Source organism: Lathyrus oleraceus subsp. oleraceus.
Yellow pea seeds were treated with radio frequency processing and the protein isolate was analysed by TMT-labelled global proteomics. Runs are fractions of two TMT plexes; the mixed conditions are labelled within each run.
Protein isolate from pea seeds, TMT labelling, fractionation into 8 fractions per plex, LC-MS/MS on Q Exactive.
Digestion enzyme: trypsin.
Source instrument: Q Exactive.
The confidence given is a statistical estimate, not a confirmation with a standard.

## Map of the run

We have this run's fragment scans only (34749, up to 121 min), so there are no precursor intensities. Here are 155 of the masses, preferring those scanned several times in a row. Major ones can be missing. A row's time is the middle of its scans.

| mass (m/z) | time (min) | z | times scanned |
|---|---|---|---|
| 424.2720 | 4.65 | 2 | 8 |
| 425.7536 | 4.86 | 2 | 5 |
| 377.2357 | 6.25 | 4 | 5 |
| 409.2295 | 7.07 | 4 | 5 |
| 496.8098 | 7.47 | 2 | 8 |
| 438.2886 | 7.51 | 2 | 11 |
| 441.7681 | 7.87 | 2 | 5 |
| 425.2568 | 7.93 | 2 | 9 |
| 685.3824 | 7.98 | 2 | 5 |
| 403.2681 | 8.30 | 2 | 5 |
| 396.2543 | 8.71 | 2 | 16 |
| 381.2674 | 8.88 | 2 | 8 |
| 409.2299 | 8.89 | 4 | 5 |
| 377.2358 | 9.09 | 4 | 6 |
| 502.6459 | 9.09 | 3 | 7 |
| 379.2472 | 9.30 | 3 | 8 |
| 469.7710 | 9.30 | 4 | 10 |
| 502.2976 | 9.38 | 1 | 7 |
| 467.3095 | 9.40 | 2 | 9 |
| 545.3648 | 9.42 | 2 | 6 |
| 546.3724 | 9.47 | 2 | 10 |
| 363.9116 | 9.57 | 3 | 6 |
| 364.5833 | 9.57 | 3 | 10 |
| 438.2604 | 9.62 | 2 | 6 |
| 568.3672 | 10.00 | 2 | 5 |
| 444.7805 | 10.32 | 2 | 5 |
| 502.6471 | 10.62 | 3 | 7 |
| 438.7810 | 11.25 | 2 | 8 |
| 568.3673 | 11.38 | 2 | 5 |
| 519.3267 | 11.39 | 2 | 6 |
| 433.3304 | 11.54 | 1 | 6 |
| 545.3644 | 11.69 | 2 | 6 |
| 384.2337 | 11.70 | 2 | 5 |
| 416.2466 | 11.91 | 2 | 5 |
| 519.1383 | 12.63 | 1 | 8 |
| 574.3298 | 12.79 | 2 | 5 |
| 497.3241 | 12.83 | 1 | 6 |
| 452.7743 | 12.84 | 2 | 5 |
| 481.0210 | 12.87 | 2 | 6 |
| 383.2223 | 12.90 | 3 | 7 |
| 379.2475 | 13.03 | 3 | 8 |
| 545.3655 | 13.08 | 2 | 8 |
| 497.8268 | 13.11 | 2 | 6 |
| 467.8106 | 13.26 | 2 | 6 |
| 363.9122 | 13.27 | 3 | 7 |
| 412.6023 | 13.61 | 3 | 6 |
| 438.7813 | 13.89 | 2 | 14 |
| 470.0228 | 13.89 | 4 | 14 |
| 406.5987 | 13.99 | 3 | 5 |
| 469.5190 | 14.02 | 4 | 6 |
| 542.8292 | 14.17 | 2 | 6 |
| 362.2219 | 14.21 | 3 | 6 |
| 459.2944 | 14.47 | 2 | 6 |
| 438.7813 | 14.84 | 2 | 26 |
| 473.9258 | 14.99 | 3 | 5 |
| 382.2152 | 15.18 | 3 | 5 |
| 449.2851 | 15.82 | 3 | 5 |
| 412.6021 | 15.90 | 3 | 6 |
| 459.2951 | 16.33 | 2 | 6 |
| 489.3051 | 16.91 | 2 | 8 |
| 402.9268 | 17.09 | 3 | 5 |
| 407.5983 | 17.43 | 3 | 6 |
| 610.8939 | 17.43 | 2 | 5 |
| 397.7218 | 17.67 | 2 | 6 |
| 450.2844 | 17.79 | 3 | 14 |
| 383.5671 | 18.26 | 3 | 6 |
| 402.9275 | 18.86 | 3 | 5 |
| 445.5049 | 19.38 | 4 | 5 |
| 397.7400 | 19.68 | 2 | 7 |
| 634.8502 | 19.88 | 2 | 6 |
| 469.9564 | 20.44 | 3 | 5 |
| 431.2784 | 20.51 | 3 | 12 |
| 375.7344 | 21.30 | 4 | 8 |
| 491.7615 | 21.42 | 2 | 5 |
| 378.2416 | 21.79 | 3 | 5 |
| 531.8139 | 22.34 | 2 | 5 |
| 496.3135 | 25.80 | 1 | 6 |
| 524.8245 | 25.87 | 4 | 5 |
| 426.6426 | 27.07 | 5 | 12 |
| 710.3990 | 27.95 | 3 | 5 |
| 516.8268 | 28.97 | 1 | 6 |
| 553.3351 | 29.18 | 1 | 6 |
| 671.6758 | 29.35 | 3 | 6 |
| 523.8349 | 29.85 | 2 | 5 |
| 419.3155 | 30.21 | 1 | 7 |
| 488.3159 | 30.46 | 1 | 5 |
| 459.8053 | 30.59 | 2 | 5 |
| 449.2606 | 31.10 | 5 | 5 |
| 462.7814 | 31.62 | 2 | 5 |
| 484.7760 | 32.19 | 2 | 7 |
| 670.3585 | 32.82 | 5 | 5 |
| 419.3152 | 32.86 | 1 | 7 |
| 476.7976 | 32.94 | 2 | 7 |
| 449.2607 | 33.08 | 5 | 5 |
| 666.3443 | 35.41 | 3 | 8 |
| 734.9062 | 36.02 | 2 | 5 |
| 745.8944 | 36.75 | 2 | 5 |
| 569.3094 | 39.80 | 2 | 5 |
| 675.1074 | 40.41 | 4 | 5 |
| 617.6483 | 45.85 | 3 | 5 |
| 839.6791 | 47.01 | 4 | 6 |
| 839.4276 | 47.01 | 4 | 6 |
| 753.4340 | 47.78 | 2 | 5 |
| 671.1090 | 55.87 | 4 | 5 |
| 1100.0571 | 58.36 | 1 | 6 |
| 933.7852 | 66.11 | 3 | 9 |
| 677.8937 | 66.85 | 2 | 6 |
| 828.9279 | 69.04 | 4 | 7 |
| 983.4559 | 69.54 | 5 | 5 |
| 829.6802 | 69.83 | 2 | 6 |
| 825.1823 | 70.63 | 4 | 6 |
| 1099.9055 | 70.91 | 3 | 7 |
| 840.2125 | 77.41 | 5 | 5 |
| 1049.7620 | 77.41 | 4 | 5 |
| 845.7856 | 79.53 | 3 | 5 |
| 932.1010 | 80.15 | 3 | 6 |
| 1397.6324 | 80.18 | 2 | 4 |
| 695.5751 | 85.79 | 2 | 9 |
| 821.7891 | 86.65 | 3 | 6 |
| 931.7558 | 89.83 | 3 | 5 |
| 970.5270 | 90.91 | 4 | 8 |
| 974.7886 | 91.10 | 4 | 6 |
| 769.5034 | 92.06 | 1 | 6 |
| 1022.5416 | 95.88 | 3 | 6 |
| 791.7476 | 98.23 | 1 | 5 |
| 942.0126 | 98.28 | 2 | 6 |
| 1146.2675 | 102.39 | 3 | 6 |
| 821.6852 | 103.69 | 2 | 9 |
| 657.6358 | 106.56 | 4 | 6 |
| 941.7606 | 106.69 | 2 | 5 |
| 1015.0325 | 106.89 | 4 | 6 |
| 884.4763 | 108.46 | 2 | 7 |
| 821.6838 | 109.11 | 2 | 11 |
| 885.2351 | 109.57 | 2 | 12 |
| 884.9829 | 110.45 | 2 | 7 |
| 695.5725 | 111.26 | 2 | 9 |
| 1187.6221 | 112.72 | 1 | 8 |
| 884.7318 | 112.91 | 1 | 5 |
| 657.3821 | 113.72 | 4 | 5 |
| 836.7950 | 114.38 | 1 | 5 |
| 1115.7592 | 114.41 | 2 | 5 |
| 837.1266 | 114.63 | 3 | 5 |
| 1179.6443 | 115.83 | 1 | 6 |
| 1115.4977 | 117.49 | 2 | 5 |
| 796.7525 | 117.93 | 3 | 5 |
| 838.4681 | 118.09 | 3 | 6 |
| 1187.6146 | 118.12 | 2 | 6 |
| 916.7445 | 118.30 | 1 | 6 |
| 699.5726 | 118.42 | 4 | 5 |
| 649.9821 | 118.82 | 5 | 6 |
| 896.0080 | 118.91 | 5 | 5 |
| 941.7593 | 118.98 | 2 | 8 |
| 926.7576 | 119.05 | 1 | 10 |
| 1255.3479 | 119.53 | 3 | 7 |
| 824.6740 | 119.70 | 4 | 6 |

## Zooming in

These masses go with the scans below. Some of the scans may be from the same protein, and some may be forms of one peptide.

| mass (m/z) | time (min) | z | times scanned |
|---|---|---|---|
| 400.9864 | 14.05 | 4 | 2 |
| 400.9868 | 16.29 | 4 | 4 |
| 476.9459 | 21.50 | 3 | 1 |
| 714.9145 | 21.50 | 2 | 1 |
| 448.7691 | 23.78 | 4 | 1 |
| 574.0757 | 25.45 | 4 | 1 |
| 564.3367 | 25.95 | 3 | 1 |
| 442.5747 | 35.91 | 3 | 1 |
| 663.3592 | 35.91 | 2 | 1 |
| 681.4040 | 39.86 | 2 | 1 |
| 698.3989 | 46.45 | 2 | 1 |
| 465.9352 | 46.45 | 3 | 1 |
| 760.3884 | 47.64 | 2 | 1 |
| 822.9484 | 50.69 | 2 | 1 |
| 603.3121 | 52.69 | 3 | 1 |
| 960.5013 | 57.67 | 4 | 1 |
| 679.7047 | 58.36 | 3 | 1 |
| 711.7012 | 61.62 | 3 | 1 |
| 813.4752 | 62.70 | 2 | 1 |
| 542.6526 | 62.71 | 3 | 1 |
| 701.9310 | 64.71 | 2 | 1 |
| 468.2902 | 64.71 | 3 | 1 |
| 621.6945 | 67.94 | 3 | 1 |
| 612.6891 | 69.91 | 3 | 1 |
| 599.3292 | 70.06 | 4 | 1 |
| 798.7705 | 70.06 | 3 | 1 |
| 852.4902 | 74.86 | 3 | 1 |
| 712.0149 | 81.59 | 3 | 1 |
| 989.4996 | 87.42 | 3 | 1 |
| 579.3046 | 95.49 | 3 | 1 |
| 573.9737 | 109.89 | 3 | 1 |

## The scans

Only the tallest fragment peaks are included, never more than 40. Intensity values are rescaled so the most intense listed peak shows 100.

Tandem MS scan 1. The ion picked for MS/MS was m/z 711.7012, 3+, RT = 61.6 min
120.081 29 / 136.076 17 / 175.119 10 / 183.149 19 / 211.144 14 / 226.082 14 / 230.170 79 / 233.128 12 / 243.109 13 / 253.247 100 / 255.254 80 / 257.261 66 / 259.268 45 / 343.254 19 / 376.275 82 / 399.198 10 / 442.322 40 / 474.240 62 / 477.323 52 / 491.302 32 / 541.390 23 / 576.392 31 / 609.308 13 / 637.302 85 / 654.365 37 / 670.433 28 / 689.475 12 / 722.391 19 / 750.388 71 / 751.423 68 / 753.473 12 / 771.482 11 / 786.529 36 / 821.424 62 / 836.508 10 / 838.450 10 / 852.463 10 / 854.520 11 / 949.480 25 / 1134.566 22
Leading candidate: [TMT6plex]-EDYLAQNAFTPYDK[TMT6plex]
Match probability: 0.99
Next best: none found
Peak labels: {"y1+": 376.28, "y2+": 491.30, "y3+": 654.37, "y4+": 751.42, "y5+": 852.46, "b2+": 474.24, "b3+": 637.30, "b4+": 750.39, "b5+": 821.42, "b6+": 949.48, "b8+": 1134.57, "a3+": 609.31, "a4+": 722.39, "internal-QN": 243.11, "immonium F": 120.08, "immonium Y": 136.08, "whole tag": 230.17}

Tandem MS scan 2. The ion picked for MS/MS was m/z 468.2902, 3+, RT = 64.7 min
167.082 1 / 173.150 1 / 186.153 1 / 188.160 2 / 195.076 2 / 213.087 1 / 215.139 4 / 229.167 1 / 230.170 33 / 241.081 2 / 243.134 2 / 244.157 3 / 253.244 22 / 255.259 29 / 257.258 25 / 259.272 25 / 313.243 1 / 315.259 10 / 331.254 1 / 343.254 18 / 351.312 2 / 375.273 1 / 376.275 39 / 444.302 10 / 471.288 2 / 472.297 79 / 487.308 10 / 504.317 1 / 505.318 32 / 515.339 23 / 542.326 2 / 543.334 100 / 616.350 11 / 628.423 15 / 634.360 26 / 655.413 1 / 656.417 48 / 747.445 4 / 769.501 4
Leading candidate: [TMT6plex]-IEALLEEK[TMT6plex]
Match probability: 0.99
Next best: none found
Peak labels: {"y1+": 376.28, "y2+": 505.32, "y3+": 634.36, "y4+": 747.45, "b1+": 343.25, "b2+": 472.30, "b3+": 543.33, "b4+": 656.42, "b5+": 769.50, "y2-H2O+": 487.31, "y2-H2O++": 244.16, "y3-H2O+": 616.35, "a1+": 315.26, "a2+": 444.30, "a3+": 515.34, "a4+": 628.42, "internal-LE-CO": 215.14, "internal-LE": 243.13, "whole tag": 230.17}

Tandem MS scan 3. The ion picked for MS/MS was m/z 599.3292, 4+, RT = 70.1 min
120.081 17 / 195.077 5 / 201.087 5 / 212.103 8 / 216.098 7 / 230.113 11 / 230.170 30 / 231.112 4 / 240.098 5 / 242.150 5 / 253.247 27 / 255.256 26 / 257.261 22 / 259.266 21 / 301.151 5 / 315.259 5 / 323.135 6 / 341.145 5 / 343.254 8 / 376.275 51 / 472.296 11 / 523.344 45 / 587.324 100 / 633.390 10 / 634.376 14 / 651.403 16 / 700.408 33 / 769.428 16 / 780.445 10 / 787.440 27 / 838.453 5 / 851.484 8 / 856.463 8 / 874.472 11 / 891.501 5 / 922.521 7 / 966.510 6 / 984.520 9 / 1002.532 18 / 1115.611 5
Leading candidate: [TMT6plex]-IEDLSSQLQTQAAEQFK[TMT6plex]
Match probability: 0.99
Next best: none found
Peak labels: {"y1+": 376.28, "y2+": 523.34, "y3+": 651.40, "y4+": 780.45, "y5+": 851.48, "y6+": 922.52, "b1+": 343.25, "b2+": 472.30, "b3+": 587.32, "b4+": 700.41, "b5+": 787.44, "b6+": 874.47, "b7+": 1002.53, "b8+": 1115.61, "y3-H2O+": 633.39, "y3-NH3+": 634.38, "b5-H2O+": 769.43, "b6-H2O+": 856.46, "b7-H2O+": 984.52, "a1+": 315.26, "internal-AE": 201.09, "internal-QT-H2O": 212.10, "internal-SQ": 216.10, "internal-QT": 230.11, "internal-QL": 242.15, "internal-TQA": 301.15, "immonium F": 120.08, "whole tag": 230.17}

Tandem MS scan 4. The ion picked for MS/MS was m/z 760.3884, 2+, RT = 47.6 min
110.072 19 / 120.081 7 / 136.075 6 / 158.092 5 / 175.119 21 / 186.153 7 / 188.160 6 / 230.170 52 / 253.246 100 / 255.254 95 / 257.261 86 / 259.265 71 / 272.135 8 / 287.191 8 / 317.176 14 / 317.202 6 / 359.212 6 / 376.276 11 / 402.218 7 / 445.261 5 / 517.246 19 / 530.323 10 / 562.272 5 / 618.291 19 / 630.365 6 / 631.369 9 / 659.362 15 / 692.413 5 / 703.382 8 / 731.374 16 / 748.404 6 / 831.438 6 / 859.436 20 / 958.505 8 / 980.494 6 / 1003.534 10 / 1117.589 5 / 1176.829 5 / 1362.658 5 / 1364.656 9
Leading candidate: [TMT6plex]-GDDTLQVWSNR
Match probability: 0.99
Next best: none found
Peak labels: {"y1+": 175.12, "y4+": 562.27, "y8+": 1003.53, "b1+": 287.19, "b2+": 402.22, "b3+": 517.25, "b4+": 618.29, "b5+": 731.37, "b6+": 859.44, "b7+": 958.51, "y1-NH3+": 158.09, "y2-NH3+": 272.14, "a5+": 703.38, "a6+": 831.44, "whole tag": 230.17}

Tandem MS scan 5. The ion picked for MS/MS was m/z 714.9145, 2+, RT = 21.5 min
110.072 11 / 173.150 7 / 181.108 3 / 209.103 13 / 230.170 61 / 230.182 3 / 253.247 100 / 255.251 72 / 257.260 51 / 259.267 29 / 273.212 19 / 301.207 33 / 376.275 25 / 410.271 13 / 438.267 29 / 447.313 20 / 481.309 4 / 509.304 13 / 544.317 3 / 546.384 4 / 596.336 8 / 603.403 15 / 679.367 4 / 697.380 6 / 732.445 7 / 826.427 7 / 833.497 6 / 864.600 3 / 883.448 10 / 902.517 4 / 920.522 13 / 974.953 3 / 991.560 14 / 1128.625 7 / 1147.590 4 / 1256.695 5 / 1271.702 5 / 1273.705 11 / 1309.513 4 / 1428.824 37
Leading candidate: [TMT6plex]-AHASTEGVAK[TMT6plex]
Match probability: 0.99
Next best: none found
Peak labels: {"y1+": 376.28, "y2+": 447.31, "y3+": 546.38, "y4+": 603.40, "y5+": 732.45, "y6+": 833.50, "y7+": 920.52, "y8+": 991.56, "y9+": 1128.63, "b1+": 301.21, "b2+": 438.27, "b3+": 509.30, "b4+": 596.34, "b5+": 697.38, "b6+": 826.43, "b7+": 883.45, "y7-H2O+": 902.52, "b5-H2O+": 679.37, "a1+": 273.21, "a2+": 410.27, "a3+": 481.31, "precursor+": 1428.82, "immonium H": 110.07, "whole tag": 230.17}

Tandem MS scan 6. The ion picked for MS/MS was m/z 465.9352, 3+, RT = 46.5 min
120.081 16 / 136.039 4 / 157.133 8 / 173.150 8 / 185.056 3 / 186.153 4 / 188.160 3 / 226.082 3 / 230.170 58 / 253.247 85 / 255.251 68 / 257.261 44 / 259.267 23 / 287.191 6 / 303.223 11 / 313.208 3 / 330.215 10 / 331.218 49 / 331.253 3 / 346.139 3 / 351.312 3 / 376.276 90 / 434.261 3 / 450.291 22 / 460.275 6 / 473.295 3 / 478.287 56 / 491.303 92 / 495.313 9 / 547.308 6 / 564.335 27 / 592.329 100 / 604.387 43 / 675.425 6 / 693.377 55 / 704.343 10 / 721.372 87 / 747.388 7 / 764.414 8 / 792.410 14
Leading candidate: [TMT6plex]-TFNEALDK[TMT6plex]
Match probability: 0.99
Next best: none found
Peak labels: {"y1+": 376.28, "y2+": 491.30, "y3+": 604.39, "y4+": 675.43, "b1+": 331.22, "b2+": 478.29, "b3+": 592.33, "b4+": 721.37, "b5+": 792.41, "y2-H2O+": 473.30, "b2-H2O+": 460.28, "b4-NH3+": 704.34, "a1+": 303.22, "a2+": 450.29, "a3+": 564.34, "a4+": 693.38, "a5+": 764.41, "immonium F": 120.08, "whole tag": 230.17}

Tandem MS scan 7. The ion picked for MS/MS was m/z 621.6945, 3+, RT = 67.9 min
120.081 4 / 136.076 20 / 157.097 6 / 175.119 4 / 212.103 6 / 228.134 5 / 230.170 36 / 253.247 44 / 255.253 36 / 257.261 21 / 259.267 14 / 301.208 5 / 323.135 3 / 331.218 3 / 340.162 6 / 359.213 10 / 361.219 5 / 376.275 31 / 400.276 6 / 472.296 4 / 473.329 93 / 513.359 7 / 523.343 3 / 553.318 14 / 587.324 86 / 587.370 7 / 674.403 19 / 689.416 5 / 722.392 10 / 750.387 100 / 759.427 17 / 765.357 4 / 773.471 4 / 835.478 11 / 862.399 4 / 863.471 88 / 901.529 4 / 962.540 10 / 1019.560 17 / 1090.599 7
Leading candidate: [TMT6plex]-ELDYLVGAVSNPK[TMT6plex]
Match probability: 0.99
Next best: none found
Peak labels: {"y1+": 376.28, "y2+": 473.33, "y3+": 587.37, "y4+": 674.40, "y5+": 773.47, "y7+": 901.53, "b1+": 359.21, "b2+": 472.30, "b3+": 587.32, "b4+": 750.39, "b5+": 863.47, "b6+": 962.54, "b7+": 1019.56, "b8+": 1090.60, "a1+": 331.22, "a4+": 722.39, "a5+": 835.48, "internal-VG": 157.10, "internal-NP": 212.10, "internal-VGA": 228.13, "immonium Y": 136.08, "whole tag": 230.17}

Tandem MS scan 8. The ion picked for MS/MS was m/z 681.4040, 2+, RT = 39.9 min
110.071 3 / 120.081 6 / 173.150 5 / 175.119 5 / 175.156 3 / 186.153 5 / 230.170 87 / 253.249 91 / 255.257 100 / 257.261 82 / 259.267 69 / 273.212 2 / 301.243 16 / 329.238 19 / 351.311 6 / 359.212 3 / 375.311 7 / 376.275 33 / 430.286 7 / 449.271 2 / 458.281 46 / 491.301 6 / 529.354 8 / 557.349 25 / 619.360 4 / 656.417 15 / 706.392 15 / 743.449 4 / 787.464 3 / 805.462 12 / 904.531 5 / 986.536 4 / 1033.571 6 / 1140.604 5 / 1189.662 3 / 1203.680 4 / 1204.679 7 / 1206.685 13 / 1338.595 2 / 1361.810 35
Leading candidate: [TMT6plex]-VEVVSQDK[TMT6plex]
Match probability: 0.99
Next best: none found
Peak labels: {"y1+": 376.28, "y2+": 491.30, "y3+": 619.36, "y4+": 706.39, "y5+": 805.46, "y6+": 904.53, "y7+": 1033.57, "b1+": 329.24, "b2+": 458.28, "b3+": 557.35, "b4+": 656.42, "b5+": 743.45, "b7+": 986.54, "a1+": 301.24, "a2+": 430.29, "a3+": 529.35, "precursor+": 1361.81, "whole tag": 230.17}

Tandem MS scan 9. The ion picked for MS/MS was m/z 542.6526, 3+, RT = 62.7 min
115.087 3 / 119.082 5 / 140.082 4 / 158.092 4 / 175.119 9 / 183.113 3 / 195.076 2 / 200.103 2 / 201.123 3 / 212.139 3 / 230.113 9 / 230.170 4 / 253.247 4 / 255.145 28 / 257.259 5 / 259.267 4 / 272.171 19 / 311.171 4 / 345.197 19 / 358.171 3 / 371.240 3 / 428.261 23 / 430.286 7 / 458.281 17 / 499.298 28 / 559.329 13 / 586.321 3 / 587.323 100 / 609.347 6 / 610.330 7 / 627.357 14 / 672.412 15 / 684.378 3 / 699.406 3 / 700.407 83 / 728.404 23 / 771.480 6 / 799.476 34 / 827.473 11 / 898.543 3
Leading candidate: [TMT6plex]-DIELVVTQAGVPR
Match probability: 0.99
Next best: none found
Peak labels: {"y1+": 175.12, "y2+": 272.17, "y3+": 371.24, "y4+": 428.26, "y5+": 499.30, "y6+": 627.36, "y7+": 728.40, "y8+": 827.47, "b1+": 345.20, "b2+": 458.28, "b3+": 587.32, "b4+": 700.41, "b5+": 799.48, "b6+": 898.54, "y1-NH3+": 158.09, "y2-NH3+": 255.15, "y6-NH3+": 610.33, "a2+": 430.29, "a3+": 559.33, "a4+": 672.41, "a5+": 771.48, "internal-VT-H2O": 183.11, "internal-QA": 200.10, "internal-VT": 201.12, "internal-TQ": 230.11, "internal-TQAG": 358.17, "whole tag": 230.17}

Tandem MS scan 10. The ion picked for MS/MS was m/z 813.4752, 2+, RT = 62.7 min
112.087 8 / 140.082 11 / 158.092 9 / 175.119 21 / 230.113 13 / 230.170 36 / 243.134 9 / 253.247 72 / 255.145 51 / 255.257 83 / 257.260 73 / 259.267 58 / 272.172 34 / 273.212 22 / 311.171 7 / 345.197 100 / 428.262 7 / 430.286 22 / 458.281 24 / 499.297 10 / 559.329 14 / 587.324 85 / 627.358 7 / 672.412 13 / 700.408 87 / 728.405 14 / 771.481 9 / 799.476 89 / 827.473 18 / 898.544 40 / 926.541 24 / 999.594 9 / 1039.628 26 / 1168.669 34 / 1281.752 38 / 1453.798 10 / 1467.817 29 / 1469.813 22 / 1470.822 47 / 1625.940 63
Same neutral mass as scan 9, at another charge and at about the same time. Recurring here: that scan's b6+, y1+, y2+, y4+, y5+, y6+, y7+ and y8+.
Leading candidate: [TMT6plex]-DIELVVTQAGVPR
Match probability: 0.99
Next best: none found
Peak labels: {"y1+": 175.12, "y2+": 272.17, "y4+": 428.26, "y5+": 499.30, "y6+": 627.36, "y7+": 728.41, "y8+": 827.47, "y9+": 926.54, "y10+": 1039.63, "y11+": 1168.67, "y12+": 1281.75, "b1+": 345.20, "b2+": 458.28, "b3+": 587.32, "b4+": 700.41, "b5+": 799.48, "b6+": 898.54, "b7+": 999.59, "y1-NH3+": 158.09, "y2-NH3+": 255.15, "a2+": 430.29, "a3+": 559.33, "a4+": 672.41, "a5+": 771.48, "precursor+": 1625.94, "internal-TQ": 230.11, "internal-IE": 243.13, "immonium R-NH3": 112.09, "whole tag": 230.17}

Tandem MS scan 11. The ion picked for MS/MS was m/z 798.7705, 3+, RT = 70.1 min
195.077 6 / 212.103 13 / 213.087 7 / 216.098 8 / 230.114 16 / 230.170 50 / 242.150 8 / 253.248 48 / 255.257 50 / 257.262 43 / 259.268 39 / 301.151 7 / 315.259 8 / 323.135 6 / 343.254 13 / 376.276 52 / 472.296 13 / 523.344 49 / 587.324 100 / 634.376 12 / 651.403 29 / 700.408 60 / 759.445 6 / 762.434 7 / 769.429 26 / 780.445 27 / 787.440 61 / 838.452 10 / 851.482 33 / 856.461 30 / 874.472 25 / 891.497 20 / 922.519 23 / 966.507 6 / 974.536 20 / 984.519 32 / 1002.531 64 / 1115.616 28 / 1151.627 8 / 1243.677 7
The same neutral mass as scan 3, in a different charge state and at about the same time. The peaks in common include scan 3's b7+, b8+, y1+, y2+, y3+, y4+, y5+ and y6+.
Leading candidate: [TMT6plex]-IEDLSSQLQTQAAEQFK[TMT6plex]
Match probability: 0.99
Next best: none found
Peak labels: {"y1+": 376.28, "y2+": 523.34, "y3+": 651.40, "y4+": 780.45, "y5+": 851.48, "y6+": 922.52, "y8+": 1151.63, "b1+": 343.25, "b2+": 472.30, "b3+": 587.32, "b4+": 700.41, "b5+": 787.44, "b6+": 874.47, "b7+": 1002.53, "b8+": 1115.62, "b9+": 1243.68, "y3-NH3+": 634.38, "y4-H2O+": 762.43, "b5-H2O+": 769.43, "b6-H2O+": 856.46, "b7-H2O+": 984.52, "a1+": 315.26, "a5+": 759.45, "a7+": 974.54, "internal-QT-H2O": 212.10, "internal-SQ": 216.10, "internal-QT": 230.11, "internal-QL": 242.15, "internal-TQA": 301.15, "whole tag": 230.17}

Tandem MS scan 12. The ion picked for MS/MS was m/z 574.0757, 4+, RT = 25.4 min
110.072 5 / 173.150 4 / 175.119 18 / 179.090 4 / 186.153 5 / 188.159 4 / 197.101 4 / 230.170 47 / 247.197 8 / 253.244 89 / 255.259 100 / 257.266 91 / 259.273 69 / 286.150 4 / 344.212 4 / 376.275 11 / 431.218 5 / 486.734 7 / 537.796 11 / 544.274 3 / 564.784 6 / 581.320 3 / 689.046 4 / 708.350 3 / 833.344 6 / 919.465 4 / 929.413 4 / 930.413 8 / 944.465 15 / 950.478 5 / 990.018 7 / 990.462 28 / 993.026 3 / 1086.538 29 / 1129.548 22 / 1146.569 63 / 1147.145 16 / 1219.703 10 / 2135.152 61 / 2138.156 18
Leading candidate: [TMT6plex]-GK[TMT6plex]GEEDGGEENK[TMT6plex]K[TMT6plex]
Match probability: 0.55
Next best: something unlisted (prob. 0.45)
Peak labels: {"y1+": 376.28, "y7+": 1219.70, "b6++": 537.80, "precursor++": 1147.15, "whole tag": 230.17}

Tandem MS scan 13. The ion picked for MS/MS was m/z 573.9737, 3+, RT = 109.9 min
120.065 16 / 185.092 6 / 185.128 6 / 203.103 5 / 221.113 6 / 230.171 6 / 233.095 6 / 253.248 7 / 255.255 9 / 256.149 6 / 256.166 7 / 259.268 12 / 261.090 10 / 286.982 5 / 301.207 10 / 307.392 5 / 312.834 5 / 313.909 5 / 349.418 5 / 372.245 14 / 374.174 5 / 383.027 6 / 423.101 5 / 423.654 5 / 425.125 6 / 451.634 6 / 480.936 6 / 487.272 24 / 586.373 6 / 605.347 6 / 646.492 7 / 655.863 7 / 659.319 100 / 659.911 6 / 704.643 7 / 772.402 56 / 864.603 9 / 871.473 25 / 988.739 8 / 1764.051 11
Leading candidate: [TMT6plex]-AAN[Deamidated]GDIVAAIMELTT
Match probability: 0.99
Next best: none found
Peak labels: {"y1+": 120.07, "y2+": 221.11, "b1+": 301.21, "b2+": 372.25, "b3+": 487.27, "b5+": 659.32, "b6+": 772.40, "b7+": 871.47, "y2-H2O+": 203.10, "internal-AI": 185.13, "internal-ME-CO": 233.10, "internal-AAI": 256.17, "internal-ME": 261.09, "internal-IME": 374.17, "whole tag": 230.17}

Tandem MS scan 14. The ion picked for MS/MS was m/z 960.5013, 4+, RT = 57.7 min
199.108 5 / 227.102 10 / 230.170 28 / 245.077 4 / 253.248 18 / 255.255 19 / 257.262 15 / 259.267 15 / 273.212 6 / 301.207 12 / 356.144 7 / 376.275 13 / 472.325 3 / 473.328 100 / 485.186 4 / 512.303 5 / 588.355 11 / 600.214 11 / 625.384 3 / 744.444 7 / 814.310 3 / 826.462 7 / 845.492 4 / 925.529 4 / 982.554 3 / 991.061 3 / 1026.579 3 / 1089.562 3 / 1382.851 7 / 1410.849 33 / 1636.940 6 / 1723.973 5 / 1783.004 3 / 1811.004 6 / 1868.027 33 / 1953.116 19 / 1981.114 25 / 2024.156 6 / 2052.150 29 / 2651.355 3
Leading candidate: [TMT6plex]-APNLSNVGAK[TMT6plex]PESSGIAPEEEDVDETGVDPK[TMT6plex]
Match probability: 0.99
Next best: none found
Peak labels: {"y1+": 376.28, "y2+": 473.33, "y3+": 588.36, "y5+": 744.44, "y6+": 845.49, "y8+": 1089.56, "b1+": 301.21, "b3+": 512.30, "b4+": 625.38, "b6+": 826.46, "b7+": 925.53, "b8+": 982.55, "b10+": 1410.85, "b12+": 1636.94, "b13+": 1723.97, "b14+": 1811.00, "b15+": 1868.03, "b16+": 1981.11, "b16++": 991.06, "b17+": 2052.15, "b17++": 1026.58, "b22+": 2651.36, "a1+": 273.21, "a10+": 1382.85, "a14+": 1783.00, "a16+": 1953.12, "a17+": 2024.16, "internal-PE-CO": 199.11, "internal-PE": 227.10, "internal-ED": 245.08, "internal-PEE": 356.14, "internal-PEEE": 485.19, "internal-PEEED": 600.21, "whole tag": 230.17}

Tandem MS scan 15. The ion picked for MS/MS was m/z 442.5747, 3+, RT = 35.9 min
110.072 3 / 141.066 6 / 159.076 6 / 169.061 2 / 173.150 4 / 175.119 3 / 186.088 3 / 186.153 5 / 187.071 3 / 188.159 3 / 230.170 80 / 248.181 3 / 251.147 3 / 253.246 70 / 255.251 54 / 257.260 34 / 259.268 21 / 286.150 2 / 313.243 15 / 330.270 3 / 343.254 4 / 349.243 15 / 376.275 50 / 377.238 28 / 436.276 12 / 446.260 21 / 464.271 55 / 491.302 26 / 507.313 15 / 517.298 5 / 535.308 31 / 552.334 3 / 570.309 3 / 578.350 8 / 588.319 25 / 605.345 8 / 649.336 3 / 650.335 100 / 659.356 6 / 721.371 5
Leading candidate: [TMT6plex]-FSADANDK[TMT6plex]
Match probability: 0.99
Next best: none found
Peak labels: {"y1+": 376.28, "y2+": 491.30, "y3+": 605.35, "b1+": 377.24, "b2+": 464.27, "b3+": 535.31, "b4+": 650.34, "b5+": 721.37, "y3-NH3+": 588.32, "y4-NH3+": 659.36, "b2-H2O+": 446.26, "b3-H2O+": 517.30, "a1+": 349.24, "a2+": 436.28, "a3+": 507.31, "internal-SA-H2O": 141.07, "internal-SA": 159.08, "internal-AN": 186.09, "internal-AD": 187.07, "whole tag": 230.17}

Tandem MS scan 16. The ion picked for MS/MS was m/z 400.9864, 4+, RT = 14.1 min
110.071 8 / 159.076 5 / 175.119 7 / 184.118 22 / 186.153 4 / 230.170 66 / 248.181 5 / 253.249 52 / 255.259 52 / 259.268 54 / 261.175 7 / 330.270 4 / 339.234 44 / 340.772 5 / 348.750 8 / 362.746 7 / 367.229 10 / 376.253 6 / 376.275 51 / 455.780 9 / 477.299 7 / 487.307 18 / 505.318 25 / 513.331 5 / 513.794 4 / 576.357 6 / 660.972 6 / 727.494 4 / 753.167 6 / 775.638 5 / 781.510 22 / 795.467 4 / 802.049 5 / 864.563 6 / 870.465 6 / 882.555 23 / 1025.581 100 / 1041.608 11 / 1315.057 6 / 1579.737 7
Leading candidate: [TMT6plex]-HK[TMT6plex]GEDAEK[TMT6plex]
Match probability: 0.99
Next best: none found
Peak labels: {"y1+": 376.28, "y2+": 505.32, "y3+": 576.36, "b1+": 367.23, "b1++": 184.12, "b2++": 362.75, "b3+": 781.51, "b3+++": 261.18, "b4++": 455.78, "b5+": 1025.58, "y2-H2O+": 487.31, "a1+": 339.23, "immonium H": 110.07, "whole tag": 230.17}

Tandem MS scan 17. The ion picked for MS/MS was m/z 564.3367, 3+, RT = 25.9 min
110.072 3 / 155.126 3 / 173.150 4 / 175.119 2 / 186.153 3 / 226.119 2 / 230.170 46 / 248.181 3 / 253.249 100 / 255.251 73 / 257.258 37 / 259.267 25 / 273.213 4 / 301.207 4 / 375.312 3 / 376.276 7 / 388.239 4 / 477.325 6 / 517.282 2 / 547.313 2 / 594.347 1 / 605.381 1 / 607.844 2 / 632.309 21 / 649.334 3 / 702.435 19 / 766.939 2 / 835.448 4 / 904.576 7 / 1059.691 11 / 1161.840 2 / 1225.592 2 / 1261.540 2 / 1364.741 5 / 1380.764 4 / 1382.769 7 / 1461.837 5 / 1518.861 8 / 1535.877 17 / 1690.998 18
Leading candidate: [TMT6plex]-ASEDK[TMT6plex]PQTK[TMT6plex]
Match probability: 0.99
Next best: none found
Peak labels: {"y1+": 376.28, "y2+": 477.33, "y3+": 605.38, "y4+": 702.44, "y5+": 1059.69, "b1+": 301.21, "b2+": 388.24, "b3+": 517.28, "b4+": 632.31, "b7++": 607.84, "a1+": 273.21, "precursor+": 1691.00, "whole tag": 230.17}

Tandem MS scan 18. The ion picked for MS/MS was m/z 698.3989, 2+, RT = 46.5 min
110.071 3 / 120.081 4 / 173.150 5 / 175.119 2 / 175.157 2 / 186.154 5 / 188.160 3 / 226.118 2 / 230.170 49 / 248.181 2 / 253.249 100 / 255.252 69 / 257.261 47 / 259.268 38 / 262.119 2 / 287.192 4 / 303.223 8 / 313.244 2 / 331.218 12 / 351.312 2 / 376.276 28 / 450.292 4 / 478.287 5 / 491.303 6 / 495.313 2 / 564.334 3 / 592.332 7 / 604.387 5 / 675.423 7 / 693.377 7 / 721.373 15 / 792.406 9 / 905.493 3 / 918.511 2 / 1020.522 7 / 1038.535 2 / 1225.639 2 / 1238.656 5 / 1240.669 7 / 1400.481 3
The same neutral mass as scan 6, at another charge and at about the same time. The peaks in common include scan 6's b2+, b3+, b4+, b5+, y1+, y2+, y3+ and y4+.
Leading candidate: [TMT6plex]-TFNEALDK[TMT6plex]
Match probability: 0.99
Next best: none found
Peak labels: {"y1+": 376.28, "y2+": 491.30, "y3+": 604.39, "y4+": 675.42, "y6+": 918.51, "b1+": 331.22, "b2+": 478.29, "b3+": 592.33, "b4+": 721.37, "b5+": 792.41, "b6+": 905.49, "b7+": 1020.52, "a1+": 303.22, "a2+": 450.29, "a3+": 564.33, "a4+": 693.38, "immonium F": 120.08, "whole tag": 230.17}

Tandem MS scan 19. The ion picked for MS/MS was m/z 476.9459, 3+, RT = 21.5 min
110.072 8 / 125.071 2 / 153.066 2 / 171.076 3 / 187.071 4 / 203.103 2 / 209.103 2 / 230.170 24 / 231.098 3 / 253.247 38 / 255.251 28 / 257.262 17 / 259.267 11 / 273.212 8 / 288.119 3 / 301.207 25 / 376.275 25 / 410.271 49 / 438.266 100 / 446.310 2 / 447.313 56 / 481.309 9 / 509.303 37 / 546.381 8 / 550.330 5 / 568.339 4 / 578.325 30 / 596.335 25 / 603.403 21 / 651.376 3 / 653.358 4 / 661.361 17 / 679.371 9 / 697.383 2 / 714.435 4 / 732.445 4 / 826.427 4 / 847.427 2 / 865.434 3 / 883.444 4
The same neutral mass as scan 5, in a different charge state and at about the same time. The peaks in common include scan 5's b5+, b6+, b7+, y1+, y2+, y3+, y4+ and y5+.
Leading candidate: [TMT6plex]-AHASTEGVAK[TMT6plex]
Match probability: 0.99
Next best: none found
Peak labels: {"y1+": 376.28, "y2+": 447.31, "y3+": 546.38, "y4+": 603.40, "y5+": 732.45, "b1+": 301.21, "b2+": 438.27, "b3+": 509.30, "b4+": 596.34, "b5+": 697.38, "b6+": 826.43, "b7+": 883.44, "y5-H2O+": 714.44, "b4-H2O+": 578.33, "b5-H2O+": 679.37, "b7-H2O+": 865.43, "a1+": 273.21, "a2+": 410.27, "a3+": 481.31, "a4+": 568.34, "internal-EG": 187.07, "internal-TE-CO": 203.10, "internal-HA": 209.10, "internal-TE": 231.10, "internal-TEG": 288.12, "immonium H": 110.07, "whole tag": 230.17}

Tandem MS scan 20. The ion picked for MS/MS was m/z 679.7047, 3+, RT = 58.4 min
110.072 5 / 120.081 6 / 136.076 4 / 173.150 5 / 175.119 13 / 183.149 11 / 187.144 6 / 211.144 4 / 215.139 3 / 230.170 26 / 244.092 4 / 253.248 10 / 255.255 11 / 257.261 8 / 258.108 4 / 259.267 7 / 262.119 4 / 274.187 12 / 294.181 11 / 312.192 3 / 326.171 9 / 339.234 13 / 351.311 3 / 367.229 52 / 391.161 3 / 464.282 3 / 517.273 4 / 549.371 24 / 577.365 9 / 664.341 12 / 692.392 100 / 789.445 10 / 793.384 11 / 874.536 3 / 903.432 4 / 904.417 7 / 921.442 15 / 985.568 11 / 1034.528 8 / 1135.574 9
Leading candidate: [TMT6plex]-HPLDPLTIQEFNEVR
Match probability: 0.99
Next best: none found
Peak labels: {"y1+": 175.12, "y2+": 274.19, "y4+": 517.27, "y5+": 664.34, "y6+": 793.38, "y7+": 921.44, "y8+": 1034.53, "y9+": 1135.57, "b1+": 367.23, "b2+": 464.28, "b3+": 577.37, "b4+": 692.39, "b5+": 789.45, "y7-H2O+": 903.43, "y7-NH3+": 904.42, "b7-H2O+": 985.57, "a1+": 339.23, "a3+": 549.37, "internal-PL-CO": 183.15, "internal-LT-CO": 187.14, "internal-PL": 211.14, "internal-LT": 215.14, "internal-NE": 244.09, "internal-QE": 258.11, "internal-FN": 262.12, "internal-PLT-H2O": 294.18, "internal-PLT": 312.19, "internal-PLD": 326.17, "internal-EFN": 391.16, "immonium H": 110.07, "immonium F": 120.08, "whole tag": 230.17}

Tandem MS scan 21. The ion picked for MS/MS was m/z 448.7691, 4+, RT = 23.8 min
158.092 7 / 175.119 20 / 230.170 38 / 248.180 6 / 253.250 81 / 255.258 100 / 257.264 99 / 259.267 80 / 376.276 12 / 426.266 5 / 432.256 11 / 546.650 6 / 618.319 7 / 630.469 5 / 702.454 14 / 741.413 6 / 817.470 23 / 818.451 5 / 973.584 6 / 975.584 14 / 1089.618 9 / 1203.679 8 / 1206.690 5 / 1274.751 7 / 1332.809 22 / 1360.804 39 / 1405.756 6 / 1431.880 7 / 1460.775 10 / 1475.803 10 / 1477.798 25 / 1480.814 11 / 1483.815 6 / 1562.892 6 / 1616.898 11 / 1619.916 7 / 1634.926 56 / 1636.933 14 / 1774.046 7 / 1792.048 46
Leading candidate: [TMT6plex]-K[TMT6plex]DDK[TMT6plex]GEVASR
Match probability: 0.99
Next best: none found
Peak labels: {"y1+": 175.12, "y4+": 432.26, "y6+": 618.32, "y7+": 975.58, "b2+": 702.45, "b6+": 1360.80, "y1-NH3+": 158.09, "a6+": 1332.81, "precursor+": 1792.05, "whole tag": 230.17}

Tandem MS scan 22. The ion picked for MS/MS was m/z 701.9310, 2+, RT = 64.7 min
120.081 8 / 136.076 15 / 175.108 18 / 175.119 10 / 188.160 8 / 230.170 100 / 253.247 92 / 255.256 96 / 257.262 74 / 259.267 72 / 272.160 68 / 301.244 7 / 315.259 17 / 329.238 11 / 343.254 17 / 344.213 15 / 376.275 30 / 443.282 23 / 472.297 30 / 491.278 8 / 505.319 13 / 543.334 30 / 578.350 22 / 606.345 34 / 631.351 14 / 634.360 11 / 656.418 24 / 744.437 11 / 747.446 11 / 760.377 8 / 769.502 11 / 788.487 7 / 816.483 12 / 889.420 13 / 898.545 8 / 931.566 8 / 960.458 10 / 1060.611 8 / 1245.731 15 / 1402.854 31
The same neutral mass as scan 2, at another charge and at about the same time. Recurring here: that scan's b2+, b3+, b4+, b5+, y1+, y2+, y3+ and y4+.
Leading candidate: [TMT6plex]-IEALLEEK[TMT6plex]
Match probability: 0.99
Next best: none found
Peak labels: {"y1+": 376.28, "y2+": 505.32, "y3+": 634.36, "y4+": 747.45, "y6+": 931.57, "y7+": 1060.61, "b1+": 343.25, "b2+": 472.30, "b3+": 543.33, "b4+": 656.42, "b5+": 769.50, "b6+": 898.55, "a1+": 315.26, "precursor+": 1402.85, "whole tag": 230.17}

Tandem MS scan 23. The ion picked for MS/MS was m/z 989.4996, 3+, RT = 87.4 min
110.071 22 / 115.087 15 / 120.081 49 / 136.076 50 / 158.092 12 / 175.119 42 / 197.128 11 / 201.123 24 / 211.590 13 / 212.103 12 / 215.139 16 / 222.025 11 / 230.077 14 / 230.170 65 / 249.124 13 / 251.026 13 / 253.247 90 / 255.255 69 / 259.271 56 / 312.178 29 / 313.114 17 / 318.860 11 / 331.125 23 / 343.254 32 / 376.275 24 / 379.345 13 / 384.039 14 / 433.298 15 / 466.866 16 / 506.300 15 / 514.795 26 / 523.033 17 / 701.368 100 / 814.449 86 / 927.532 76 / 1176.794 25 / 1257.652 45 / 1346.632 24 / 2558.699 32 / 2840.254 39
Leading candidate: [TMT6plex]-IGEGDLLTGGDLYATVFENSLMEHR
Match probability: 0.90
Next best: none found
Peak labels: {"y1+": 175.12, "y2+": 312.18, "b1+": 343.25, "b5+": 701.37, "b6+": 814.45, "b7+": 927.53, "b11+": 1257.65, "y1-NH3+": 158.09, "internal-LT-H2O": 197.13, "internal-TV": 201.12, "internal-LT": 215.14, "internal-GGD": 230.08, "internal-ENS-H2O": 313.11, "internal-ENS": 331.13, "immonium H": 110.07, "immonium F": 120.08, "immonium Y": 136.08, "whole tag": 230.17}

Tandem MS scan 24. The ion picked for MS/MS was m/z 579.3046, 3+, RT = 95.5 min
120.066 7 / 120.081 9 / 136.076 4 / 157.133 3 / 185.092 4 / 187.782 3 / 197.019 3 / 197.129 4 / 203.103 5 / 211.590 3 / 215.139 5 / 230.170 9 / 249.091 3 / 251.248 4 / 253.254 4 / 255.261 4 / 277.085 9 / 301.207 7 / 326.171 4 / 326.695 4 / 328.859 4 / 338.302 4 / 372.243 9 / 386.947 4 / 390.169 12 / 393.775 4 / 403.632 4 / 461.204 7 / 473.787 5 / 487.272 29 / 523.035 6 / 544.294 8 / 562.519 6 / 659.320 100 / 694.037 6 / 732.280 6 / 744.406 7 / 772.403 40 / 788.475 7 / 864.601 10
Compared with scan 13, this peptide measures about 15.99 Da heavier. Recurring here: that scan's b1+, b2+, b3+, b5+, b6+ and y1+.
Leading candidate: [TMT6plex]-AAN[Deamidated]GDIVAAIM[Oxidation]ELTT
Match probability: 0.99
Next best: none found
Peak labels: {"y1+": 120.07, "b1+": 301.21, "b2+": 372.24, "b3+": 487.27, "b4+": 544.29, "b5+": 659.32, "b6+": 772.40, "y2-H2O+": 203.10, "a6+": 744.41, "internal-LT-H2O": 197.13, "internal-LT": 215.14, "internal-M[Oxidation]E-CO": 249.09, "internal-M[Oxidation]E": 277.09, "internal-IM[Oxidation]E": 390.17, "internal-AIM[Oxidation]E": 461.20, "whole tag": 230.17}

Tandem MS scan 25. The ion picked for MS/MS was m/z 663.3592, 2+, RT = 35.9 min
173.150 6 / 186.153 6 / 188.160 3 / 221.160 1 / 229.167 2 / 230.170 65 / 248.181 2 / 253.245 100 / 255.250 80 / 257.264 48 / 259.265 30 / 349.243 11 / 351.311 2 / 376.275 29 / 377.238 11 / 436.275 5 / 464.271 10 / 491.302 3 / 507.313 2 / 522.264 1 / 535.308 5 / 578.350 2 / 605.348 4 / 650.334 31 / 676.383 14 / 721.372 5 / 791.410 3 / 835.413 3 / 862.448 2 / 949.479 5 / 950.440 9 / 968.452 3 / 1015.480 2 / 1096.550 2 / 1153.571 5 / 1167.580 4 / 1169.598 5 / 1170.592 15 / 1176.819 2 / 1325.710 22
The same neutral mass as scan 15, at another charge and at about the same time. Shared peaks include scan 15's b1+, b2+, b3+, b4+, b5+, y1+, y2+ and y3+.
Leading candidate: [TMT6plex]-FSADANDK[TMT6plex]
Match probability: 0.99
Next best: none found
Peak labels: {"y1+": 376.28, "y2+": 491.30, "y3+": 605.35, "y4+": 676.38, "y5+": 791.41, "y6+": 862.45, "y7+": 949.48, "b1+": 377.24, "b2+": 464.27, "b3+": 535.31, "b4+": 650.33, "b5+": 721.37, "b6+": 835.41, "b7+": 950.44, "a1+": 349.24, "a2+": 436.28, "a3+": 507.31, "precursor+": 1325.71, "whole tag": 230.17}

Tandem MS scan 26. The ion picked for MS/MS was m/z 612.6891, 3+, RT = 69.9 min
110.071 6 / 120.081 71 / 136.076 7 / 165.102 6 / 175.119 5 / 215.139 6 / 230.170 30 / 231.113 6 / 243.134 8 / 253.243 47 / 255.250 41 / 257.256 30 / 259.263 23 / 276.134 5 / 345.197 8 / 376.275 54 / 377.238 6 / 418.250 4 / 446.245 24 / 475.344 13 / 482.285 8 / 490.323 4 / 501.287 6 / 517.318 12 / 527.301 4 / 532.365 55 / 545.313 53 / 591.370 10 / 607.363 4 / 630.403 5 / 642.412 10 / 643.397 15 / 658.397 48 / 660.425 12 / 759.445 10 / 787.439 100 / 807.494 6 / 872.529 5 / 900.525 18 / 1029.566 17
Leading candidate: [TMT6plex]-DTVLELEFQGVK[TMT6plex]
Match probability: 0.99
Next best: none found
Peak labels: {"y1+": 376.28, "y2+": 475.34, "y3+": 532.37, "y4+": 660.43, "y5+": 807.49, "b1+": 345.20, "b2+": 446.25, "b3+": 545.31, "b4+": 658.40, "b5+": 787.44, "b6+": 900.53, "b7+": 1029.57, "y4-H2O+": 642.41, "y4-NH3+": 643.40, "b3-H2O+": 527.30, "a2+": 418.25, "a3+": 517.32, "a4+": 630.40, "a5+": 759.45, "a6+": 872.53, "internal-LE-CO": 215.14, "internal-LE": 243.13, "internal-FQ": 276.13, "immonium F": 120.08, "whole tag": 230.17}

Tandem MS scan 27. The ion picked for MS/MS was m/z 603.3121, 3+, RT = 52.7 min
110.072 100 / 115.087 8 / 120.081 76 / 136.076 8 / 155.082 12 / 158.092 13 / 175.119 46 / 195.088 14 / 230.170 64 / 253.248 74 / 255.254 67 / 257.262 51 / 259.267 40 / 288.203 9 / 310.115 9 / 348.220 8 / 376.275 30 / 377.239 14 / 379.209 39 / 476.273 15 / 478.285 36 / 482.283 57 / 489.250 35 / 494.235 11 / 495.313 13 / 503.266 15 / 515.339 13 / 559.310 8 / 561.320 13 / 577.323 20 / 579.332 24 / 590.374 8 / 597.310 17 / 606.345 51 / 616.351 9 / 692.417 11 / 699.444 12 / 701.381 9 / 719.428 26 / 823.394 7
Leading candidate: [TMT6plex]-FTQLHEDLTN[Deamidated]GFR
Match probability: 0.99
Next best: none found
Peak labels: {"y1+": 175.12, "y3+": 379.21, "y4+": 494.24, "y7+": 823.39, "b1+": 377.24, "b2+": 478.29, "b3+": 606.35, "b4+": 719.43, "y1-NH3+": 158.09, "precursor-H2O+++": 597.31, "immonium H": 110.07, "immonium F": 120.08, "whole tag": 230.17}

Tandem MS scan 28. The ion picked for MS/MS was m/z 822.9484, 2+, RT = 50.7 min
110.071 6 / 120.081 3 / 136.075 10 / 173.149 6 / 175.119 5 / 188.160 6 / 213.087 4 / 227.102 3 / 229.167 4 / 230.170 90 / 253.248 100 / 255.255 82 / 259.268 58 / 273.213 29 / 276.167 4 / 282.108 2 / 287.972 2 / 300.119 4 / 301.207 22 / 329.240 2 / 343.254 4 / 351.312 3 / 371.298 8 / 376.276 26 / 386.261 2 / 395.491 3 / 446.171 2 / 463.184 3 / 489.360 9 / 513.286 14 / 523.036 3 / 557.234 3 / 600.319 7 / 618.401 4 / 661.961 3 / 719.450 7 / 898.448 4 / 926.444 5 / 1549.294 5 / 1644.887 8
Leading candidate: [TMT6plex]-APDSYYTELK[TMT6plex]
Match probability: 0.98
Next best: none found
Peak labels: {"y1+": 376.28, "y2+": 489.36, "y3+": 618.40, "y4+": 719.45, "b1+": 301.21, "b3+": 513.29, "b4+": 600.32, "b6+": 926.44, "a1+": 273.21, "a6+": 898.45, "precursor+": 1644.89, "internal-PDS-H2O": 282.11, "internal-PDS": 300.12, "internal-PDSY": 463.18, "immonium Y": 136.08, "whole tag": 230.17}

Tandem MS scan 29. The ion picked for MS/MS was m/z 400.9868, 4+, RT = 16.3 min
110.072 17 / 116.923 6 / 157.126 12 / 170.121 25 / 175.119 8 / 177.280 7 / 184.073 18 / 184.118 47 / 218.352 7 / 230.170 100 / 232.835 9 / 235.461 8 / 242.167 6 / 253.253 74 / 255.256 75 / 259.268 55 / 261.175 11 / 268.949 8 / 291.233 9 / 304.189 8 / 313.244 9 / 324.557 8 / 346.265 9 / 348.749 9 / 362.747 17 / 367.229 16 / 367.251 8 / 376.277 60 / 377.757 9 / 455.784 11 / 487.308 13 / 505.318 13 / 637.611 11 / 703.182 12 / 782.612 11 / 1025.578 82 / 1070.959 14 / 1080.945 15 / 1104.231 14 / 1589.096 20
Same precursor as scan 16, but 2 min later. Recurring here: scan 16's b1+, b1++, b2++, b3+++, b4++, b5+, y1+ and y2+.
Leading candidate: [TMT6plex]-HK[TMT6plex]GEDAEK[TMT6plex]
Match probability: 0.99
Next best: none found
Peak labels: {"y1+": 376.28, "y2+": 505.32, "b1+": 367.23, "b1++": 184.12, "b2++": 362.75, "b2+++": 242.17, "b3+++": 261.18, "b4++": 455.78, "b4+++": 304.19, "b5+": 1025.58, "y2-H2O+": 487.31, "immonium H": 110.07, "whole tag": 230.17}

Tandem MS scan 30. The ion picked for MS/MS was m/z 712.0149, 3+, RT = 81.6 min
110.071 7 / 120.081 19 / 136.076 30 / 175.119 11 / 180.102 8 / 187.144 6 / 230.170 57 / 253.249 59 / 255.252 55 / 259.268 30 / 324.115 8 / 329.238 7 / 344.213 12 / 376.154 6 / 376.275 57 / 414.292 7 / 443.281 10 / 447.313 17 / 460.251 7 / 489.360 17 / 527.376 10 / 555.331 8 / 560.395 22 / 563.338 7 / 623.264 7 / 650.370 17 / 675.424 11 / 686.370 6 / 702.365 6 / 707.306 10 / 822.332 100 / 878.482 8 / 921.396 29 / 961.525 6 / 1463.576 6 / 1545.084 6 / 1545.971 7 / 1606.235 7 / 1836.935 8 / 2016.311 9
Leading candidate: [+229.1629]-NVC[+45.9877]DDVLM[+15.9949]DYDALK[+229.1629]
Match probability: 0.90
Next best: none found
Peak labels: {"y1+": 376.28, "y2+": 489.36, "y3+": 560.40, "y4+": 675.42, "b1+": 344.21, "b2+": 443.28, "b4+": 707.31, "b5+": 822.33, "b6+": 921.40, "internal-LM[+15.9949]D": 376.15, "immonium Y": 136.08, "whole tag": 230.17}

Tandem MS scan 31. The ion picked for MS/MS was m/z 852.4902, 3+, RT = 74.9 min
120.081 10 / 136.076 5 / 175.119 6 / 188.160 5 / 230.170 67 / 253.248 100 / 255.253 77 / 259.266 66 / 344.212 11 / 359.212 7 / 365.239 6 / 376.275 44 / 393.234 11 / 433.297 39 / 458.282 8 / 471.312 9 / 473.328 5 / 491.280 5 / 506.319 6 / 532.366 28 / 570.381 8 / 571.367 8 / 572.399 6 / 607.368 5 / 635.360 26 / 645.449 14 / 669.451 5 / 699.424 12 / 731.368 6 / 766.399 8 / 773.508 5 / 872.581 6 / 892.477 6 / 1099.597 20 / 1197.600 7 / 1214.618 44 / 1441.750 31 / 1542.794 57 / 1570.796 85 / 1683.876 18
Leading candidate: [TMT6plex]-EVLQREDDLNEIVQLVGK[TMT6plex]
Match probability: 0.99
Next best: none found
Peak labels: {"y1+": 376.28, "y2+": 433.30, "y3+": 532.37, "y4+": 645.45, "y5+": 773.51, "y6+": 872.58, "b1+": 359.21, "b2+": 458.28, "b3+": 571.37, "b4+": 699.42, "b7+": 1099.60, "b8+": 1214.62, "b10+": 1441.75, "b11+": 1570.80, "b12+": 1683.88, "b8-NH3+": 1197.60, "a11+": 1542.79, "whole tag": 230.17}

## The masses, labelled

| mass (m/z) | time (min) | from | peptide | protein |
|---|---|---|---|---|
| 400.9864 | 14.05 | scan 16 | [TMT6plex]-HK[TMT6plex]GEDAEK[TMT6plex] | Uncharacterized protein (A0A9D5GW67) |
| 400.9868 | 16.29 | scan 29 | [TMT6plex]-HK[TMT6plex]GEDAEK[TMT6plex] | Uncharacterized protein (A0A9D5GW67) |
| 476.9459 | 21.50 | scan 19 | [TMT6plex]-AHASTEGVAK[TMT6plex] | Phosphoglycerate kinase (A0A9D5BBA5) |
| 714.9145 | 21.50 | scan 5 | [TMT6plex]-AHASTEGVAK[TMT6plex] | Phosphoglycerate kinase (A0A9D5BBA5) |
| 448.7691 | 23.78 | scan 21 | [TMT6plex]-K[TMT6plex]DDK[TMT6plex]GEVASR | Uncharacterized protein (A0A9D5GW67) |
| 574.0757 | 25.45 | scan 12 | [TMT6plex]-GK[TMT6plex]GEEDGGEENK[TMT6plex]K[TMT6plex] (uncertain) | Uncharacterized protein (A0A9D5GW67), if the peptide is right |
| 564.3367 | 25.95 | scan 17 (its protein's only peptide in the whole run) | [TMT6plex]-ASEDK[TMT6plex]PQTK[TMT6plex] | Transducin beta-like protein 2 (A0A9D4XWY0) (rests on one peptide) |
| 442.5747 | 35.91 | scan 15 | [TMT6plex]-FSADANDK[TMT6plex] | Phosphoglycerate kinase (A0A9D5BBA5) |
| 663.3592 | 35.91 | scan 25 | [TMT6plex]-FSADANDK[TMT6plex] | Phosphoglycerate kinase (A0A9D5BBA5) |
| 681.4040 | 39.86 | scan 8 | [TMT6plex]-VEVVSQDK[TMT6plex] | Uncharacterized protein (A0A9D5GW67) |
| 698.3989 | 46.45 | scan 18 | [TMT6plex]-TFNEALDK[TMT6plex] | Phosphoglycerate kinase (A0A9D5BBA5) |
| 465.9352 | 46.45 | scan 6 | [TMT6plex]-TFNEALDK[TMT6plex] | Phosphoglycerate kinase (A0A9D5BBA5) |
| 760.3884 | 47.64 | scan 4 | [TMT6plex]-GDDTLQVWSNR | Amine oxidase (A0A9D4WPS3) |
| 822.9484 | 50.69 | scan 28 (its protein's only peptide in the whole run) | [TMT6plex]-APDSYYTELK[TMT6plex] | Aminotransferase class I/classII large domain-containing protein (A0A9D4WRM8) (rests on one peptide) |
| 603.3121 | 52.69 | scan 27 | [TMT6plex]-FTQLHEDLTN[Deamidated]GFR | V-type proton ATPase catalytic subunit A (A0A9D4VYX9) |
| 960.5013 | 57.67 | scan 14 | [TMT6plex]-APNLSNVGAK[TMT6plex]PESSGIAPEEEDVDETGVDPK[TMT6plex] | NAC-A/B domain-containing protein (A0A9D4XU61) |
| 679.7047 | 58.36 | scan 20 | [TMT6plex]-HPLDPLTIQEFNEVR | Amine oxidase (A0A9D4WPS3) |
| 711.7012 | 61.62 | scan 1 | [TMT6plex]-EDYLAQNAFTPYDK[TMT6plex] | V-type proton ATPase catalytic subunit A (A0A9D4VYX9) |
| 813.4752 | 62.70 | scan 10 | [TMT6plex]-DIELVVTQAGVPR | NAC-A/B domain-containing protein (A0A9D4XU61) |
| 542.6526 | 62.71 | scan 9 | [TMT6plex]-DIELVVTQAGVPR | NAC-A/B domain-containing protein (A0A9D4XU61) |
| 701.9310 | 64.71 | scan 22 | [TMT6plex]-IEALLEEK[TMT6plex] | Uncharacterized protein (A0A9D5GW67) |
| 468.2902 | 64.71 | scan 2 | [TMT6plex]-IEALLEEK[TMT6plex] | Uncharacterized protein (A0A9D5GW67) |
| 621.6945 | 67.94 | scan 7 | [TMT6plex]-ELDYLVGAVSNPK[TMT6plex] | Phosphoglycerate kinase (A0A9D5BBA5) |
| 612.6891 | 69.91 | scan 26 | [TMT6plex]-DTVLELEFQGVK[TMT6plex] | V-type proton ATPase catalytic subunit A (A0A9D4VYX9) |
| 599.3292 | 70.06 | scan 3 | [TMT6plex]-IEDLSSQLQTQAAEQFK[TMT6plex] | NAC-A/B domain-containing protein (A0A9D4XU61) |
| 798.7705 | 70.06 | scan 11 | [TMT6plex]-IEDLSSQLQTQAAEQFK[TMT6plex] | NAC-A/B domain-containing protein (A0A9D4XU61) |
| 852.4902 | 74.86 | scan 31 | [TMT6plex]-EVLQREDDLNEIVQLVGK[TMT6plex] | V-type proton ATPase catalytic subunit A (A0A9D4VYX9) |
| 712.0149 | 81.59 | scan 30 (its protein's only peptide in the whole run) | [+229.1629]-NVC[+45.9877]DDVLM[+15.9949]DYDALK[+229.1629] | NADH dehydrogenase [ubiquinone] flavoprotein 1, mitochondrial (A0A9D5A4S4) (rests on one peptide) |
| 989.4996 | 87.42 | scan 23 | [TMT6plex]-IGEGDLLTGGDLYATVFENSLMEHR | V-type proton ATPase catalytic subunit A (A0A9D4VYX9) |
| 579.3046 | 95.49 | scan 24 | [TMT6plex]-AAN[Deamidated]GDIVAAIM[Oxidation]ELTT | NAC-A/B domain-containing protein (A0A9D4XU61) |
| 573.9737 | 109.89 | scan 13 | [TMT6plex]-AAN[Deamidated]GDIVAAIMELTT | NAC-A/B domain-containing protein (A0A9D4XU61) |

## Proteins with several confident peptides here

- Scans 1, 23, 26, 27 and 31: 5 peptides of V-type proton ATPase catalytic subunit A (KIW84_076861, A0A9D4VYX9). These scans cover residues 143-167, 191-202, 484-501, 520-533 and 604-616 of its 623 residues.
- Scans 2, 8, 16, 21, 22 and 29: 4 peptides of Uncharacterized protein (KIW84_012355, A0A9D5GW67). These scans cover residues 112-119, 179-186, 302-311 and 374-381 of its 403 residues. Scan 12 may belong here too.
- Scans 3, 9, 10, 11, 13, 14 and 24: 4 peptides of NAC-A/B domain-containing protein (KIW84_032764, A0A9D4XU61). These scans cover residues 118-178 and 187-201 of its 201 residues.
- Scans 4 and 20: 2 peptides of Amine oxidase (KIW84_053182, A0A9D4WPS3). These scans cover residues 79-93 and 653-663 of its 732 residues.
- Scans 5, 6, 7, 15, 18, 19 and 25: 4 peptides of Phosphoglycerate kinase (KIW84_010284, A0A9D5BBA5). These scans cover residues 250-259, 273-285, 371-378 and 401-408 of its 495 residues.